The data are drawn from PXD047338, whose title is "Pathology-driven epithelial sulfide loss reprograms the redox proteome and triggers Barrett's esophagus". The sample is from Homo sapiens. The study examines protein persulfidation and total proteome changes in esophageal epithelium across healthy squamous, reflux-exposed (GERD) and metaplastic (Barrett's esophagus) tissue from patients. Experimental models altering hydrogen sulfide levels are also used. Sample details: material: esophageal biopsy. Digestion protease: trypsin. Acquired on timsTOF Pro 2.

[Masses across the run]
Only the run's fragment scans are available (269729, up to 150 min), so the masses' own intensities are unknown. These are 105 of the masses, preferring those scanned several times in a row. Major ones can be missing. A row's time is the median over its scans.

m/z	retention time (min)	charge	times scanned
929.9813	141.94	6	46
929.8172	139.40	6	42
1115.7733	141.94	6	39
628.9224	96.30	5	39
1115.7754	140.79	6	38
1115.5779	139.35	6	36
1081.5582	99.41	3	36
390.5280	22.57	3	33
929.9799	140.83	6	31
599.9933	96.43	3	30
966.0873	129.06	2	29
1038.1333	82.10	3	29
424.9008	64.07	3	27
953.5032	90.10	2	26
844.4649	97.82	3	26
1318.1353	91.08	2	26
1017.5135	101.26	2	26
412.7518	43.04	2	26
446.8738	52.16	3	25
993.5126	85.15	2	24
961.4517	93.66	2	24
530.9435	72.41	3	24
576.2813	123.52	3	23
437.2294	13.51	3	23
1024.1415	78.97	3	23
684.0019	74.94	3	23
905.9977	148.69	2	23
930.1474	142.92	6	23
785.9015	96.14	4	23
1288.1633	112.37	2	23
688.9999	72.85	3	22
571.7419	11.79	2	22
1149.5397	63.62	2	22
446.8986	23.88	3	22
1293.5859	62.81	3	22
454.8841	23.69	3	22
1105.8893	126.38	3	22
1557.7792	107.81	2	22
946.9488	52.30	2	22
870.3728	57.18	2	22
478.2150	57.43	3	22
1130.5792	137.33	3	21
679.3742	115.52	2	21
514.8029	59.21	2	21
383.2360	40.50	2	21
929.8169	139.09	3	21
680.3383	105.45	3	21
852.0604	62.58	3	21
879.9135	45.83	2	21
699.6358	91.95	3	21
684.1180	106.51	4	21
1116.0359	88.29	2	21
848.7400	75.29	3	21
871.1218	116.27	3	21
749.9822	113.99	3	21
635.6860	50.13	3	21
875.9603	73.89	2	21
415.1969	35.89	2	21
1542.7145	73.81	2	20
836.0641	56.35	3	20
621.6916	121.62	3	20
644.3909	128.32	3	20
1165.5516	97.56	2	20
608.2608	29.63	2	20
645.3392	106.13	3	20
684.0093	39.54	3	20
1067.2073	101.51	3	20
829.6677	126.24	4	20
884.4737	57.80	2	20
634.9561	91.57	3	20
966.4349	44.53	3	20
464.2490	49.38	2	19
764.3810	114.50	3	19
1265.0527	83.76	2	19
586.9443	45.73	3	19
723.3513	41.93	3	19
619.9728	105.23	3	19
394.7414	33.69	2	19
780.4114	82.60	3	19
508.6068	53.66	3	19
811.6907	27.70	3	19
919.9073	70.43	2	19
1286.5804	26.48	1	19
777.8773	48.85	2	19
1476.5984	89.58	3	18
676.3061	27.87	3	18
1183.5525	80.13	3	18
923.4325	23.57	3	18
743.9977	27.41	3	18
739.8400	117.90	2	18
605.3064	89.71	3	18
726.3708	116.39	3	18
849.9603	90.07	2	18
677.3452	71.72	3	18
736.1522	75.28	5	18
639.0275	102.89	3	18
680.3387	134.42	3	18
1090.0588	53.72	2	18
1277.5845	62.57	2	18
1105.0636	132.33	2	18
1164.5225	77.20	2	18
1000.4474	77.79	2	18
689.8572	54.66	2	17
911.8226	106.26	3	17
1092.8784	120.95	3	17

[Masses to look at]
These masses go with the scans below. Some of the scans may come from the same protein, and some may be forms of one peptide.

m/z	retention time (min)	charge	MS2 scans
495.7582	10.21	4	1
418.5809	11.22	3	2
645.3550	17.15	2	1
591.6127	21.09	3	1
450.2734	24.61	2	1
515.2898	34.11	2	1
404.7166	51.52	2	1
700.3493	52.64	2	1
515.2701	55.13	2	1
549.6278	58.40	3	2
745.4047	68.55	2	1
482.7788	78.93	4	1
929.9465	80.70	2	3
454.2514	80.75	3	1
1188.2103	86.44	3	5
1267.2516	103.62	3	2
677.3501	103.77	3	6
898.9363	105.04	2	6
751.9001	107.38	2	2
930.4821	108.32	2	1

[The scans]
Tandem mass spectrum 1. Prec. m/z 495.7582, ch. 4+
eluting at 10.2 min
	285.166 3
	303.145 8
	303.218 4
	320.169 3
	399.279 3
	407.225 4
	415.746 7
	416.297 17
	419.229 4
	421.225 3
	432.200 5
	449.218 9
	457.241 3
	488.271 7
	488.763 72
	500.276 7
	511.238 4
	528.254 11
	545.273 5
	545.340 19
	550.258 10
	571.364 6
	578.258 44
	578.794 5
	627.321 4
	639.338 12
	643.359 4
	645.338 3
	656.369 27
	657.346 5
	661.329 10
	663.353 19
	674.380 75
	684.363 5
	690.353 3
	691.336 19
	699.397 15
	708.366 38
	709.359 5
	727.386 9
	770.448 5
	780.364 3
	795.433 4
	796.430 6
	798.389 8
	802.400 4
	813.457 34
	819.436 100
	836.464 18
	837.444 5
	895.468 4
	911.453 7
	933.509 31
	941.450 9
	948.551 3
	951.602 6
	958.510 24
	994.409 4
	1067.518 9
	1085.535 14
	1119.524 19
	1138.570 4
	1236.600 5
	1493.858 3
Annotation: 661.329 (y6+), 798.389 (y7+ +H), 911.453 (y8+ +L), 1085.535 (y10+ +SS), 578.794 (y11++ +A), 627.321 (y12++ +P), 285.166 (b2+ +RQ), 528.254 (b5+ +EGG), 727.386 (b7+ +KA), 895.468 (b9+ +PA), 780.364 (y7-H2O+), 1067.518 (y10-H2O+), 1138.570 (y11-H2O+), 1236.600 (y12-NH3+), 320.169 (b6-NH3++)
Candidate: RQEGGKAPASSLHTQEAGR, 90%
From: Supervillin (SVIL, O95425)

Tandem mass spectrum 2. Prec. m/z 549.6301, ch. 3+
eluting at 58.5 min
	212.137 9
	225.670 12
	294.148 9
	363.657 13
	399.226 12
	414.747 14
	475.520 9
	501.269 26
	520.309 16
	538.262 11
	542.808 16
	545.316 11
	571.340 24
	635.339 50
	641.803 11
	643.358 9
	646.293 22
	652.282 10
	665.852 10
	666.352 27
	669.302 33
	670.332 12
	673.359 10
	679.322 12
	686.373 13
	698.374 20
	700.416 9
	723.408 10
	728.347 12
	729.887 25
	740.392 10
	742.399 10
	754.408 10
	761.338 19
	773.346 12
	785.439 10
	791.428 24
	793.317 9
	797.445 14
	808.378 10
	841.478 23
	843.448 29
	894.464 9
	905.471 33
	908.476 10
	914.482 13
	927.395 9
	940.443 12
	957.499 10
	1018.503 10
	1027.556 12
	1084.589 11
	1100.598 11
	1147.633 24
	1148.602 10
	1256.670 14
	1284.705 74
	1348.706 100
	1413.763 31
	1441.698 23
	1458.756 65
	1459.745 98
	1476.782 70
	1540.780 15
Annotation: 294.148 (y2+ +M(ox)K), 520.309 (y4+ +LL), 635.339 (y5+ +D), 791.428 (y7+ +GV), 905.471 (y8+ +N), 1148.602 (y10+ +DK), 1348.706 (y12+ +SL), 1476.782 (y13+ +Q), 742.399 (b7+), 571.340 (y5-CH4SO+), 841.478 (y8-CH4SO+), 1084.589 (y10-CH4SO+), 1284.705 (y12-CH4SO+), 665.852 (y12-H2O++), 666.352 (y12-NH3++), 1458.756 (y13-H2O+), 1459.745 (y13-NH3+), 729.887 (y13-H2O++)
Candidate: AVQSLDKNGVDLLM(ox)K, 99%
From: Actin-related protein 2/3 complex subunit 5 (ARPC5, O15511)

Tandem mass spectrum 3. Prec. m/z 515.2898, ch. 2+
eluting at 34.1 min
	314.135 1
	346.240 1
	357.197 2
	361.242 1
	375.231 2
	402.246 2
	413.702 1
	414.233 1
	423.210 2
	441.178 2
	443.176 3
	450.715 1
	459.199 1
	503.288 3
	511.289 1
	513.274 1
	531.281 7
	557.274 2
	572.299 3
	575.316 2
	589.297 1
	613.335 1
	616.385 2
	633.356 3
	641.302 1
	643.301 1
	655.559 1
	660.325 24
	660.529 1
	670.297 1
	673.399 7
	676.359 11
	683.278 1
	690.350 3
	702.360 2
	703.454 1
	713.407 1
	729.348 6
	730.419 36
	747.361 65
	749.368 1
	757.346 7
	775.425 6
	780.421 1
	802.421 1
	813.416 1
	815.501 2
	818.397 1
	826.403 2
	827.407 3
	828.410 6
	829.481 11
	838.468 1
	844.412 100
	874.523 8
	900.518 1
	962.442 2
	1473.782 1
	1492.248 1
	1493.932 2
Annotation: 375.231 (y3+ +TVR), 503.288 (y4+ +Q), 673.399 (y6+ +GL), 730.419 (y7+ +G), 829.481 (y8+ +V), 900.518 (y9+ +A), 357.197 (y7-NH3++)
Candidate: EAVGGLQTVR, 99%
From: Antigen peptide transporter 2 (TAP2, Q03519)
Probably mixed in: ALPSEELNR [z=2] - 531.281 (y4+), 660.325 (y5+), 747.361 (y6+), 844.412 (y7+)

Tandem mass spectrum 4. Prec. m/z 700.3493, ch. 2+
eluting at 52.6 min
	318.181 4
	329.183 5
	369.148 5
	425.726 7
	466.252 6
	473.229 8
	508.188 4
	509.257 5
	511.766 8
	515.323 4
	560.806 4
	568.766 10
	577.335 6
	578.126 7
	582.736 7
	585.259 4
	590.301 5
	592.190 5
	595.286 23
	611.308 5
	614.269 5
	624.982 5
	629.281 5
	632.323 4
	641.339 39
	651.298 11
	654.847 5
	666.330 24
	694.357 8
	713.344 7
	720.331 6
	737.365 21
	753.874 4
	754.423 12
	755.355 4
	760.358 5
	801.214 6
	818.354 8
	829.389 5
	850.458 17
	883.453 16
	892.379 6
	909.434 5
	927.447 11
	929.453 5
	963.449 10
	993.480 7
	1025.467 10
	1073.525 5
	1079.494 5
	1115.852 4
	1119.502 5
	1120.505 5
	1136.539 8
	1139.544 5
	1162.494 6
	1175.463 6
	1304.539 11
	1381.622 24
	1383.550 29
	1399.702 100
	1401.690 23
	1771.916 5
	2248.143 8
Annotation: 641.339 (y6+), 754.423 (y7+ +L), 883.453 (y8+ +E), 927.447 (b10+), 909.434 (b10-H2O+), 1399.702 (precursor+)
Candidate: AAGGM(ox)LELPAPSNR, 90%
From: Microtubule-associated serine/threonine-protein kinase 4 (MAST4, O15021)

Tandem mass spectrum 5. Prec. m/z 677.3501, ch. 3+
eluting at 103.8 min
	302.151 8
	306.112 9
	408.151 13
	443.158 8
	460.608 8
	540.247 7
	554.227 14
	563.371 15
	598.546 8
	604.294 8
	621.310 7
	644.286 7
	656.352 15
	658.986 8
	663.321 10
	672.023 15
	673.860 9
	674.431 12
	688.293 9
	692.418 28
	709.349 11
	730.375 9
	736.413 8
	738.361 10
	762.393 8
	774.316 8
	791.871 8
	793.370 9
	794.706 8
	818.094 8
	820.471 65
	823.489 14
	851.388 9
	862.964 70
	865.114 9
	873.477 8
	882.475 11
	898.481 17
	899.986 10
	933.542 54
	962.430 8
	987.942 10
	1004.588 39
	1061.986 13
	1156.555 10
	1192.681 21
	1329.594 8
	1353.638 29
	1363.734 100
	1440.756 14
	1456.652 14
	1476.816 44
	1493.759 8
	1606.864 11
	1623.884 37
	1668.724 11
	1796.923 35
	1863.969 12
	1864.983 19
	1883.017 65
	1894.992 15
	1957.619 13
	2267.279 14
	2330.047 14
Annotation: 563.371 (y4+), 692.418 (y5+ +E), 820.471 (y6+ +Q), 933.542 (y7+ +I), 1004.588 (y8+ +A), 1192.681 (y10+ +ST), 1363.734 (y12+ +GN), 1476.816 (y13+ +I), 1623.884 (y14+ +F), 862.964 (y15++ +T), 898.481 (y16++ +A), 1883.017 (y17+ +S), 306.112 (b3+ +M(ox)SA), 554.227 (b5+ +TF), 673.860 (y12-NH3++), 1606.864 (y14-NH3+), 1864.983 (y17-H2O+)
Candidate: M(ox)SATFIGNSTAIQELFKR, 60% / MSSTFIGNSTAIQELFKR, 15% / M(ox)ASTFIGNSTAIQELFKR, 5% / M(diox)AATFIGNSTAIQELFKR, 5%
More than one sequence is compatible with the scan.
From: Tubulin beta-4B chain (TUBB4B, P68371) (or a close relative), if the peptide is right

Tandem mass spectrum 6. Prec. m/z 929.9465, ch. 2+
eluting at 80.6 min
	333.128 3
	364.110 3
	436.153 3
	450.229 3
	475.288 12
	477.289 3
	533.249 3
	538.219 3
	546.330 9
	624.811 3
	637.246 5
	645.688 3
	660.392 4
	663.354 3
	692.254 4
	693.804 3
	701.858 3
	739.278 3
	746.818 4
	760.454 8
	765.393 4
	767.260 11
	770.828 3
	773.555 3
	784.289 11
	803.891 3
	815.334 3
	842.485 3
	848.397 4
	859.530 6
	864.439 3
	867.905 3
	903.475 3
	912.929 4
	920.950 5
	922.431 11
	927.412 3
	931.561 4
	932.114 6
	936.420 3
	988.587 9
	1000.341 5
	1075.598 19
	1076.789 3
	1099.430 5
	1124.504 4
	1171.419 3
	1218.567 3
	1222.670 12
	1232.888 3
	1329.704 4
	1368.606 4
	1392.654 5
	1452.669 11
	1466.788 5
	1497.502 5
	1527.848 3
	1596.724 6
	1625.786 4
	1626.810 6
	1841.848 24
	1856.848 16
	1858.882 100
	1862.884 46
Annotation: 475.288 (y5+), 546.330 (y6+ +A), 760.454 (y8+ +TL), 859.530 (y9+ +V), 988.587 (y10+ +E), 1075.598 (y11+ +S), 1222.670 (y12+ +F), 436.153 (b4+), 784.289 (b7+ +SNF), 1099.430 (b10+ +SEV), 842.485 (y9-NH3+), 767.260 (b7-NH3+), 920.950 (precursor-H2O++), 1858.882 (precursor+)
Candidate: M(ox)SSNSNFSEVTLAGLASK, 90%
From: Supervillin (SVIL, O95425)

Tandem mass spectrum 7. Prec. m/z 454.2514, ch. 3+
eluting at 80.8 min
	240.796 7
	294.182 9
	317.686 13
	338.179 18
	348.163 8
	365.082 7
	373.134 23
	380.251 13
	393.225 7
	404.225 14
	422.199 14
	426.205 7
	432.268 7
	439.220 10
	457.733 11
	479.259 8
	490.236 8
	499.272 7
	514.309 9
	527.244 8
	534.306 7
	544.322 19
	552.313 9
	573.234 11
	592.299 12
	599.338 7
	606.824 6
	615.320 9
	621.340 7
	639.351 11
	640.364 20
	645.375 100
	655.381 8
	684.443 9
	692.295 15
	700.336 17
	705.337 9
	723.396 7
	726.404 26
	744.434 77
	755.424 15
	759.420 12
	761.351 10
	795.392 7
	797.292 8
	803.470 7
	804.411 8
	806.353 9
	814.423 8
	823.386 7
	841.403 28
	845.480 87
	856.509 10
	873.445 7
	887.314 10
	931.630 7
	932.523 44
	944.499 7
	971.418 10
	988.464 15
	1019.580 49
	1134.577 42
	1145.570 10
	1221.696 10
Annotation: 294.182 (y2+ +FK), 544.322 (y4+ +HL), 645.375 (y5+ +T), 744.434 (y6+ +V), 845.480 (y7+ +T), 932.523 (y8+ +S), 1134.577 (y10+ +DS), 615.320 (y11-H2O++), 338.179 (internal VTH)
Candidate: LLDSSTVTHLFK, 99%
From: Proteasome subunit alpha type-6 (PSMA6, P60900)

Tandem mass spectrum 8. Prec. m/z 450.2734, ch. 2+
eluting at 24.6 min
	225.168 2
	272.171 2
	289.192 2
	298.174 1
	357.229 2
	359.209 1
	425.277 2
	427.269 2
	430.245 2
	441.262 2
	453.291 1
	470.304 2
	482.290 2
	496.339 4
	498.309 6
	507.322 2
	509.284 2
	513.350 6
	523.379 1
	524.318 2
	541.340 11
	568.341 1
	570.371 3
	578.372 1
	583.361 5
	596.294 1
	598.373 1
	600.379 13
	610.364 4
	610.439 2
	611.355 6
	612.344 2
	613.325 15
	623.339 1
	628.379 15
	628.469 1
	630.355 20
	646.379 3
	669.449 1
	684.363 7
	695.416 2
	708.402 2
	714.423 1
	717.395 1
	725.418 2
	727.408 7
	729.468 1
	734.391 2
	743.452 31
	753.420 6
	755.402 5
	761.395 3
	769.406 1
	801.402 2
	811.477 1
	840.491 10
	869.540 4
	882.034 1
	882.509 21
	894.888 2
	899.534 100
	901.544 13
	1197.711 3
Annotation: 272.171 (y2+ +PR), 359.209 (y3+ +S), 430.245 (y4+ +A), 630.355 (y6+ +SL), 743.452 (y7+ +I), 357.229 (b3+ +RIS), 470.304 (b4+ +L), 541.340 (b5+ +A), 628.379 (b6+ +S), 725.418 (b7+ +P), 612.344 (y6-H2O+), 613.325 (y6-NH3+), 453.291 (b4-NH3+), 524.318 (b5-NH3+), 610.364 (b6-H2O+), 611.355 (b6-NH3+), 708.402 (b7-NH3+), 513.350 (a5+), 600.379 (a6+), 441.262 (precursor-H2O++)
Candidate: RISLASPR, 99%
From: Lipopolysaccharide-responsive and beige-like anchor protein (LRBA, P50851)

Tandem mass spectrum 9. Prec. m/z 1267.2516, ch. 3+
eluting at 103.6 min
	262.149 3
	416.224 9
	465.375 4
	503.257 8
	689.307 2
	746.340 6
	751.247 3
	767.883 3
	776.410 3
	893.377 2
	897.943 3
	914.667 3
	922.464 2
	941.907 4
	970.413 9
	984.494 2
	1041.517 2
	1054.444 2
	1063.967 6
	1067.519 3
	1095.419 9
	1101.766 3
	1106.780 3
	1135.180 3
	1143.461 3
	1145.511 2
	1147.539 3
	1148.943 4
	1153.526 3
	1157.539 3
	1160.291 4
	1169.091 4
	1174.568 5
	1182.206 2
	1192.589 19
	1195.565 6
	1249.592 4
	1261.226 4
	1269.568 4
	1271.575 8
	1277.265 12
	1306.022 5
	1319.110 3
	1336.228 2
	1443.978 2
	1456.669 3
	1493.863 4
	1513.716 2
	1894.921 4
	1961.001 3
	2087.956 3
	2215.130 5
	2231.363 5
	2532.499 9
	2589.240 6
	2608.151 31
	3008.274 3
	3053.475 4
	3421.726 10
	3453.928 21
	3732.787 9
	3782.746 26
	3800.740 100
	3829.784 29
Annotation: 262.149 (y2+ +SR), 416.224 (y4+ +PG), 503.257 (y5+ +S), 746.340 (y8+ +GGE), 893.377 (y9+ +M(ox)), 1095.419 (y11+ +SD), 970.413 (y20++), 2608.151 (y27+), 1192.589 (b12+), 1054.444 (y22-H2O++), 1174.568 (b12-H2O+), 2215.130 (b23-H2O+)
Candidate: SAVSPSTFNTSIPTNAVSVVSSVDSAQASDM(ox)GGESPGSR, 60% / other, 40%
From: Lipopolysaccharide-responsive and beige-like anchor protein (LRBA, P50851), if the peptide is right

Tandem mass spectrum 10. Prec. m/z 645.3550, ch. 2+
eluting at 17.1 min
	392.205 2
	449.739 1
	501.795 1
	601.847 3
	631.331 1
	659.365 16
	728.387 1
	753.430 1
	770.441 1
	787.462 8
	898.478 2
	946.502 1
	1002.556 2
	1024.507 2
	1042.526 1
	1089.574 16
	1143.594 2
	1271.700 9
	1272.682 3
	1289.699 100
Annotation: 659.365 (y7+), 787.462 (y8+ +K), 1002.556 (y10+ +SQ), 1089.574 (y11+ +S), 601.847 (y12++ +L), 631.331 (b6+), 728.387 (b7+ +P), 1042.526 (b11+), 1143.594 (b12+ +T), 770.441 (y8-NH3+), 898.478 (y9-NH3+), 1289.699 (precursor+)
Candidate: SLSSQKPSVGATK, 99%
From: Microtubule-associated serine/threonine-protein kinase 4 (MAST4, O15021)

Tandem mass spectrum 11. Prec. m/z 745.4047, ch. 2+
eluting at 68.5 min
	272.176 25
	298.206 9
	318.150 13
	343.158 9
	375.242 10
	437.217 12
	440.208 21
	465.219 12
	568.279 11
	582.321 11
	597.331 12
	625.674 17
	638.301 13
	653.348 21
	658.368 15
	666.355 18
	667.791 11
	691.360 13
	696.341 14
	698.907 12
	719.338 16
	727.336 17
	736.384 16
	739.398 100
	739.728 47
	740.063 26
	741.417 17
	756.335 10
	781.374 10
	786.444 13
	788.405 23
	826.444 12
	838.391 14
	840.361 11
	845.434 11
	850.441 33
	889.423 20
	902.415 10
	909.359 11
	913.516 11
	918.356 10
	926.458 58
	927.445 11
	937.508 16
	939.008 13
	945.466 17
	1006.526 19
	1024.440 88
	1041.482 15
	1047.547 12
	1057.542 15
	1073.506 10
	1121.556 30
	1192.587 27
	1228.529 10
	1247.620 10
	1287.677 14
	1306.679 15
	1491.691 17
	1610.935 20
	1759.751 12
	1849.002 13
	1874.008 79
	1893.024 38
Annotation: 375.242 (y3+ +TVR), 850.441 (y7+), 1006.526 (y9+ +GV), 1121.556 (y10+ +D), 1192.587 (y11+ +A), 653.348 (y12++ +L), 741.417 (b8+), 786.444 (y7-CH4SO+), 1287.677 (y12-H2O+)
Candidate: LALADGVTM(ox)QVTVR, 90%
From: Coatomer subunit gamma-2 (COPG2, Q9UBF2)

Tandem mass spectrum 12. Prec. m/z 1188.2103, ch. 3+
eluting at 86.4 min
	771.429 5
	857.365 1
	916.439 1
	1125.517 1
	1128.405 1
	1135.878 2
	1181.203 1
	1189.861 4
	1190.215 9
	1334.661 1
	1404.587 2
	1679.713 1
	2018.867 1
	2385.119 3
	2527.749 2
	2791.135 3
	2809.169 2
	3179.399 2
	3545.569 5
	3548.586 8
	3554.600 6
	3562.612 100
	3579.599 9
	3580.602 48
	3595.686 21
Annotation: none made
Candidate: unknown

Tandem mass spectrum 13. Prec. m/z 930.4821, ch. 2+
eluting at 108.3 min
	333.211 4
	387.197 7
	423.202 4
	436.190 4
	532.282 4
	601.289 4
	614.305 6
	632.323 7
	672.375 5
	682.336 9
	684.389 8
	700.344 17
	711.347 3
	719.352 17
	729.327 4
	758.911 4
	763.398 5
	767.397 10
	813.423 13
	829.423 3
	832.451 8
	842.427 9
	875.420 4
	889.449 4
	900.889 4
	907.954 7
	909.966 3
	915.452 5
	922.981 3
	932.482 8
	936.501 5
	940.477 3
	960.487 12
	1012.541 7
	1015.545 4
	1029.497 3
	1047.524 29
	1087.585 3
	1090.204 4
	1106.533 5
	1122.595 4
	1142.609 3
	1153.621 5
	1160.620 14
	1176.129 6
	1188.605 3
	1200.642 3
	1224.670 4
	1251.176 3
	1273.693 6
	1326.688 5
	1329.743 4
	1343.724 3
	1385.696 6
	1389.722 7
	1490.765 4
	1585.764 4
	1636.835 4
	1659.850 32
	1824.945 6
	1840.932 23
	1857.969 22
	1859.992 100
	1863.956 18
Annotation: 632.323 (y5+), 719.352 (y6+ +S), 832.451 (y7+ +L), 960.487 (y8+ +Q), 1047.524 (y9+ +S), 1160.620 (y10+ +L), 1273.693 (y11+ +L), 1659.850 (y15+), 700.344 (b7+), 813.423 (b8+ +L), 1585.764 (b15+), 614.305 (y5-H2O+), 1029.497 (y9-H2O+), 1142.609 (y10-H2O+), 682.336 (b7-H2O+)
Candidate: AELGTDLLSQLSLEDQK, 99%
From: Structural maintenance of chromosomes protein 3 (SMC3, Q9UQE7)

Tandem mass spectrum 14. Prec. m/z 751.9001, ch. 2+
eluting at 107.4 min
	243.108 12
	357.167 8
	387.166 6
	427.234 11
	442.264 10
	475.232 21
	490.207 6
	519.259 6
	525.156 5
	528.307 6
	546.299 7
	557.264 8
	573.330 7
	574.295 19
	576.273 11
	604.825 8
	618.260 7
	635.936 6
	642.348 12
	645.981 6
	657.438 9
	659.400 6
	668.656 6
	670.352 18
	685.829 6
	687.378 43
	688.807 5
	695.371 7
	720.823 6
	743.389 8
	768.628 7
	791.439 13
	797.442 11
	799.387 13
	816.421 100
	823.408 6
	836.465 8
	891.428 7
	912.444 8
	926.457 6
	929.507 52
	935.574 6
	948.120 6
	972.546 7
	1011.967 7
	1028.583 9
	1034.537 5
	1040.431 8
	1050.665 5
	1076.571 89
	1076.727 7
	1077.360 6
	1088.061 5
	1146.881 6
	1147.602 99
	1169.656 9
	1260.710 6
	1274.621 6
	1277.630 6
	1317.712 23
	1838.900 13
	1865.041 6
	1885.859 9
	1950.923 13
Annotation: 475.232 (y4+), 1076.571 (y9+), 1147.602 (y10+ +A), 1260.710 (y11+ +L), 1317.712 (y12+ +G), 243.108 (b3+ +NAG), 427.234 (b5+ +LA), 574.295 (b6+ +F), 687.378 (b7+ +I), 816.421 (b8+ +E), 929.507 (b9+ +L), 1028.583 (b10+ +V), 557.264 (b6-NH3+), 670.352 (b7-NH3+), 799.387 (b8-NH3+), 546.299 (a6+), 743.389 (precursor-NH3++)
Candidate: NAGLAFIELVNEGR, 99%
From: Lipopolysaccharide-responsive and beige-like anchor protein (LRBA, P50851)

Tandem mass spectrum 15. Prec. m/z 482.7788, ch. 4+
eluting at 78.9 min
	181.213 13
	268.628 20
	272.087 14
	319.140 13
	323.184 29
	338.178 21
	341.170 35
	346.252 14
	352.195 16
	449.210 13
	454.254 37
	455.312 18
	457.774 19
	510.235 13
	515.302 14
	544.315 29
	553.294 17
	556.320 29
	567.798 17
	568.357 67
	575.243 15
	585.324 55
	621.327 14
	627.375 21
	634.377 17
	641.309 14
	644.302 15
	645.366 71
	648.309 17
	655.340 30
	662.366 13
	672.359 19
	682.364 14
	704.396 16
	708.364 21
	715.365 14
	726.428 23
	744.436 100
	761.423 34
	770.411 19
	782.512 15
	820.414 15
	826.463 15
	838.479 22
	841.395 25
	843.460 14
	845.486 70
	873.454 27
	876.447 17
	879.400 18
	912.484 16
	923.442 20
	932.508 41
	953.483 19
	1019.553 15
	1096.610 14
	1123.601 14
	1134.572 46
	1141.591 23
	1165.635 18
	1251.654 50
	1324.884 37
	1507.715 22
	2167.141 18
Against scan 7, this peptide measures about 567.35 Da heavier. Shared peaks include that scan's y4+, y5+, y6+, y7+, y8+ and y10+.
Annotation: 544.315 (y4+), 645.366 (y5+ +T), 323.184 (y5++), 744.436 (y6+ +V), 845.486 (y7+ +T), 932.508 (y8+ +S), 1019.553 (y9+ +S), 1134.572 (y10+ +D), 567.798 (y10++), 454.254 (y12+++ +LL), 761.423 (b14++), 726.428 (y6-H2O+), 672.359 (y12-NH3++), 338.178 (internal VTH), 352.195 (internal THL)
Candidate: KVPDKLLDSSTVTHLFK, 99%
From: Proteasome subunit alpha type-6 (PSMA6, P60900)

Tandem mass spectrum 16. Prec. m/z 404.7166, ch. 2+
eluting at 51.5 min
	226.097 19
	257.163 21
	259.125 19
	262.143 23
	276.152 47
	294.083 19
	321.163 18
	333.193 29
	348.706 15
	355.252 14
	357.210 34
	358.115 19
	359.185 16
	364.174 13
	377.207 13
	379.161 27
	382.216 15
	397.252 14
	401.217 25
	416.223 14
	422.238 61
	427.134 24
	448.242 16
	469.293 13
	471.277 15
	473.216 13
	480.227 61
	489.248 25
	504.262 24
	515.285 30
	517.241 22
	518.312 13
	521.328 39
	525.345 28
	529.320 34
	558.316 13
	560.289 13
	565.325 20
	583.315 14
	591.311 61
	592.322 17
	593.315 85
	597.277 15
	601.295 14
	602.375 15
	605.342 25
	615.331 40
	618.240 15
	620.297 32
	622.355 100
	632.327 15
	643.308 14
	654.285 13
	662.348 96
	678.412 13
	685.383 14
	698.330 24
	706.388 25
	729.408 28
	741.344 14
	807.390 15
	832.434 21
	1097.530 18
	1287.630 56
Annotation: none made
Candidate: unidentified

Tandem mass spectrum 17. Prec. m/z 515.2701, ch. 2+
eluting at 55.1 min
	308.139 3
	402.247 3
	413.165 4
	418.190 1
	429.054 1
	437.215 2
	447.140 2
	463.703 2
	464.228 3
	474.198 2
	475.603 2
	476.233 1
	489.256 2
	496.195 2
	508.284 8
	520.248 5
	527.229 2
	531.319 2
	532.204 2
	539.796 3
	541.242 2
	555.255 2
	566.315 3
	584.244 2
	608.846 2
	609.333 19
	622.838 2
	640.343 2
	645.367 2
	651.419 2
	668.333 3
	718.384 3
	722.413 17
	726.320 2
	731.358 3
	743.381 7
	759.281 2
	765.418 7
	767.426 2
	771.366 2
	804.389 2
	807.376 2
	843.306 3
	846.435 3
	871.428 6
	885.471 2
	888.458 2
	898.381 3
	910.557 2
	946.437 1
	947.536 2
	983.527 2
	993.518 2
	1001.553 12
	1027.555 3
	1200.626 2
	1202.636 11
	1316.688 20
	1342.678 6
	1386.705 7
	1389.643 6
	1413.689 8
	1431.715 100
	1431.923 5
Annotation: 508.284 (y4+), 609.333 (y5+ +T), 722.413 (y6+ +I), 885.471 (y7+ +Y)
Candidate: SGYITIGYR, 90%
From: BTB/POZ domain-containing protein KCTD12 (KCTD12, Q96CX2)

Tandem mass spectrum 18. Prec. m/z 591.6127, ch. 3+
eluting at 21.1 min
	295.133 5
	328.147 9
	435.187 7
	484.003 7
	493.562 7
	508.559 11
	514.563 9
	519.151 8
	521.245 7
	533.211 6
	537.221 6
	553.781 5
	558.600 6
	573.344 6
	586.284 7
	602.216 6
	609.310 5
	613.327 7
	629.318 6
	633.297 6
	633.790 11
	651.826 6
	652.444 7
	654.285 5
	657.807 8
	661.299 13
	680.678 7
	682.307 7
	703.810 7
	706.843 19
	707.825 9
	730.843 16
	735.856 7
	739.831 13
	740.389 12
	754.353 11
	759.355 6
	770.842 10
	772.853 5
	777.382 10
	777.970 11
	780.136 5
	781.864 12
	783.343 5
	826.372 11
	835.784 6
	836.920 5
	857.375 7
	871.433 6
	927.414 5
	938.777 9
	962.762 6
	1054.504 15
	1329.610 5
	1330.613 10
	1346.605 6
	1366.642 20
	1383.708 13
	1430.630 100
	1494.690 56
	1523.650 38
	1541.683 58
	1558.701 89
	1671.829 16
Annotation: 1054.504 (y8+), 1329.610 (y10+ +M(ox)Q), 1430.630 (y11+ +T), 1558.701 (y12+ +Q), 1366.642 (y11-CH4SO+), 1541.683 (y12-NH3+), 770.842 (y12-H2O++)
Candidate: TLQTM(ox)QNFQKENM(ox)K, 90%
From: Charged multivesicular body protein 2b (CHMP2B, Q9UQN3)

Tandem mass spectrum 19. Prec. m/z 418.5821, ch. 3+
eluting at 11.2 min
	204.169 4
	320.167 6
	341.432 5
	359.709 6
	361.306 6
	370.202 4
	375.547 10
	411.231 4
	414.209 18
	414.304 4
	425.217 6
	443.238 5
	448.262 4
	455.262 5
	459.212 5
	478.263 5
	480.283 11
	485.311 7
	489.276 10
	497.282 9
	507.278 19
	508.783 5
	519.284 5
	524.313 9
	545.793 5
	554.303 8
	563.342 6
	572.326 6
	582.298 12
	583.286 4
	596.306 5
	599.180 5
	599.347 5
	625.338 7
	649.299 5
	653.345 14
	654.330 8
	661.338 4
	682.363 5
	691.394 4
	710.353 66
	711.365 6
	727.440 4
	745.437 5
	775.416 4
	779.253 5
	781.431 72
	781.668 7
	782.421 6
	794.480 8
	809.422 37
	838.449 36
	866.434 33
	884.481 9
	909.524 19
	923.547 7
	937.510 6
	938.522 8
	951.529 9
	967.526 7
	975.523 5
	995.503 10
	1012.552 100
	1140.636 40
Annotation: 599.347 (y7+), 884.481 (y9+ +ER), 478.263 (y10++ +A), 1012.552 (y11+ +G), 1140.636 (y12+ +K), 951.529 (b10+), 554.303 (b12++ +VG), 937.510 (y10-H2O+), 995.503 (y11-NH3+), 545.793 (b12-NH3++), 414.209 (internal GAER)
Candidate: LKGAERPAAGVGK, 98%
From: Microtubule-associated serine/threonine-protein kinase 4 (MAST4, O15021)

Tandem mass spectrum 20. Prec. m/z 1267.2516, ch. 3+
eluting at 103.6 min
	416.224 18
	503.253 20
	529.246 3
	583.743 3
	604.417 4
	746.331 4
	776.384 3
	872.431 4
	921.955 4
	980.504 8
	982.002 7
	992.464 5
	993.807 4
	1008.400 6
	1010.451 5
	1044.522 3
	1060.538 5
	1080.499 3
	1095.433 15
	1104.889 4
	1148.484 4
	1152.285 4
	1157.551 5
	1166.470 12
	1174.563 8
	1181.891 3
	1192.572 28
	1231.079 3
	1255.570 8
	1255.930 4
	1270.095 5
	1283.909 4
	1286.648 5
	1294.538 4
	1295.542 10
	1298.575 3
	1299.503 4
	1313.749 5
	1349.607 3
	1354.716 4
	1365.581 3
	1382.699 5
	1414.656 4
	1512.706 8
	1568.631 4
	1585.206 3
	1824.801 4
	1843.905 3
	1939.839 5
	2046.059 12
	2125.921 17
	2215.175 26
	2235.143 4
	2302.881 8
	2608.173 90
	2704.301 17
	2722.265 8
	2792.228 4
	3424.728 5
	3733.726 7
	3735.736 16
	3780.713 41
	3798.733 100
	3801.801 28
Annotation: 416.224 (y4+), 503.253 (y5+ +S), 746.331 (y8+ +GGE), 1008.400 (y10+ +DM(ox)), 1095.433 (y11+ +S), 1166.470 (y12+ +A), 583.743 (y12++), 1294.538 (y13+ +Q), 1365.581 (y14+ +A), 1939.839 (y20+), 2125.921 (y22+ +SV), 2608.173 (y27+), 992.464 (b10+), 1192.572 (b12+ +SI), 1174.563 (b12-H2O+), 1843.905 (b19-NH3+)
Candidate: SAVSPSTFNTSIPTNAVSVVSSVDSAQASDM(ox)GGESPGSR, 90%
From: Lipopolysaccharide-responsive and beige-like anchor protein (LRBA, P50851)

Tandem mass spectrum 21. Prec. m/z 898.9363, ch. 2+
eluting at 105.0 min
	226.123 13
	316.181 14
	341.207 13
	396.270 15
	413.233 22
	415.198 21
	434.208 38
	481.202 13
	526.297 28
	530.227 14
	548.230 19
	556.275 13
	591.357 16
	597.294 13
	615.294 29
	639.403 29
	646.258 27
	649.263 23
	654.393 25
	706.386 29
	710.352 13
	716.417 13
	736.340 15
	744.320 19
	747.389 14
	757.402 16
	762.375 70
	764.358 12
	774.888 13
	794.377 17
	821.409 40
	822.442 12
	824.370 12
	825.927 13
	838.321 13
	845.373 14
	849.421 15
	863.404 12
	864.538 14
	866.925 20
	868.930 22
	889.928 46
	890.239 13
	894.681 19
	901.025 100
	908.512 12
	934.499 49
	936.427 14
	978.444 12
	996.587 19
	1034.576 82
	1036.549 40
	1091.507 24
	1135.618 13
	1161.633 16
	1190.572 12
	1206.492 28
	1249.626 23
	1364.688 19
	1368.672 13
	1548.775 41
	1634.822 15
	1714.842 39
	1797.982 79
Annotation: 591.357 (y5+), 706.386 (y6+ +D), 821.409 (y7+ +D), 934.499 (y8+ +L), 1249.626 (y11+ +DVT), 1364.688 (y12+ +D), 1548.775 (y14+ +LA), 774.888 (y14++), 548.230 (b5+), 1091.507 (b10+), 415.198 (b4-H2O+), 530.227 (b5-H2O+), 744.320 (b7-H2O+), 845.373 (b8-H2O+), 889.928 (precursor-H2O++)
Candidate: M(ox)TLADDVTLDDLIM(ox)AK, 90%
From: 26S proteasome regulatory subunit 4 (PSMC1, P62191)

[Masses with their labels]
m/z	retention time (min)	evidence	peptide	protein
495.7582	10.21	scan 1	RQEGGKAPASSLHTQEAGR	SVIL
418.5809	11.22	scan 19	LKGAERPAAGVGK	MAST4
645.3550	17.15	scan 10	SLSSQKPSVGATK	MAST4
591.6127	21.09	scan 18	TLQTM(ox)QNFQKENM(ox)K	CHMP2B
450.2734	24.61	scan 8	RISLASPR	LRBA
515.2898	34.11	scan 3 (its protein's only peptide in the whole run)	EAVGGLQTVR	TAP2 (rests on one peptide)
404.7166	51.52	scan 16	no label	-
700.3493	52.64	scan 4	AAGGM(ox)LELPAPSNR	MAST4
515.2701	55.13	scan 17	SGYITIGYR	KCTD12
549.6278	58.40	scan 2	AVQSLDKNGVDLLM(ox)K	ARPC5
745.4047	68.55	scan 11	LALADGVTM(ox)QVTVR	COPG2
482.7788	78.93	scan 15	KVPDKLLDSSTVTHLFK	PSMA6
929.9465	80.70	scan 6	M(ox)SSNSNFSEVTLAGLASK	SVIL
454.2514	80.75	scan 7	LLDSSTVTHLFK	PSMA6
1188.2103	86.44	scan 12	no label	-
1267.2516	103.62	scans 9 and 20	SAVSPSTFNTSIPTNAVSVVSSVDSAQASDM(ox)GGESPGSR	LRBA
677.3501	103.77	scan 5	M(ox)SATFIGNSTAIQELFKR (uncertain)	TUBB4B (or a close relative), if the peptide is right
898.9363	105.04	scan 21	M(ox)TLADDVTLDDLIM(ox)AK	PSMC1
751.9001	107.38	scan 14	NAGLAFIELVNEGR	LRBA
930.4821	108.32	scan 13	AELGTDLLSQLSLEDQK	SMC3

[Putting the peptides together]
- Scans 1 and 6: 2 peptides of Supervillin (SVIL, O95425). These scans cover residues 1149-1167 and 1398-1415 of its 2214 residues.
- Scans 4, 10 and 19: 3 peptides of Microtubule-associated serine/threonine-protein kinase 4 (MAST4, O15021). These scans cover residues 2211-2223, 2400-2412 and 2487-2500 of its 2623 residues.
- Scans 7 and 15: 2 peptides of Proteasome subunit alpha type-6 (PSMA6, P60900). These scans cover residues 55-71 of its 246 residues.
- Scans 8, 14 and 20: 3 peptides of Lipopolysaccharide-responsive and beige-like anchor protein (LRBA, P50851). These scans cover residues 1733-1771, 1869-1882 and 2196-2203 of its 2863 residues. Scan 9 may belong here too.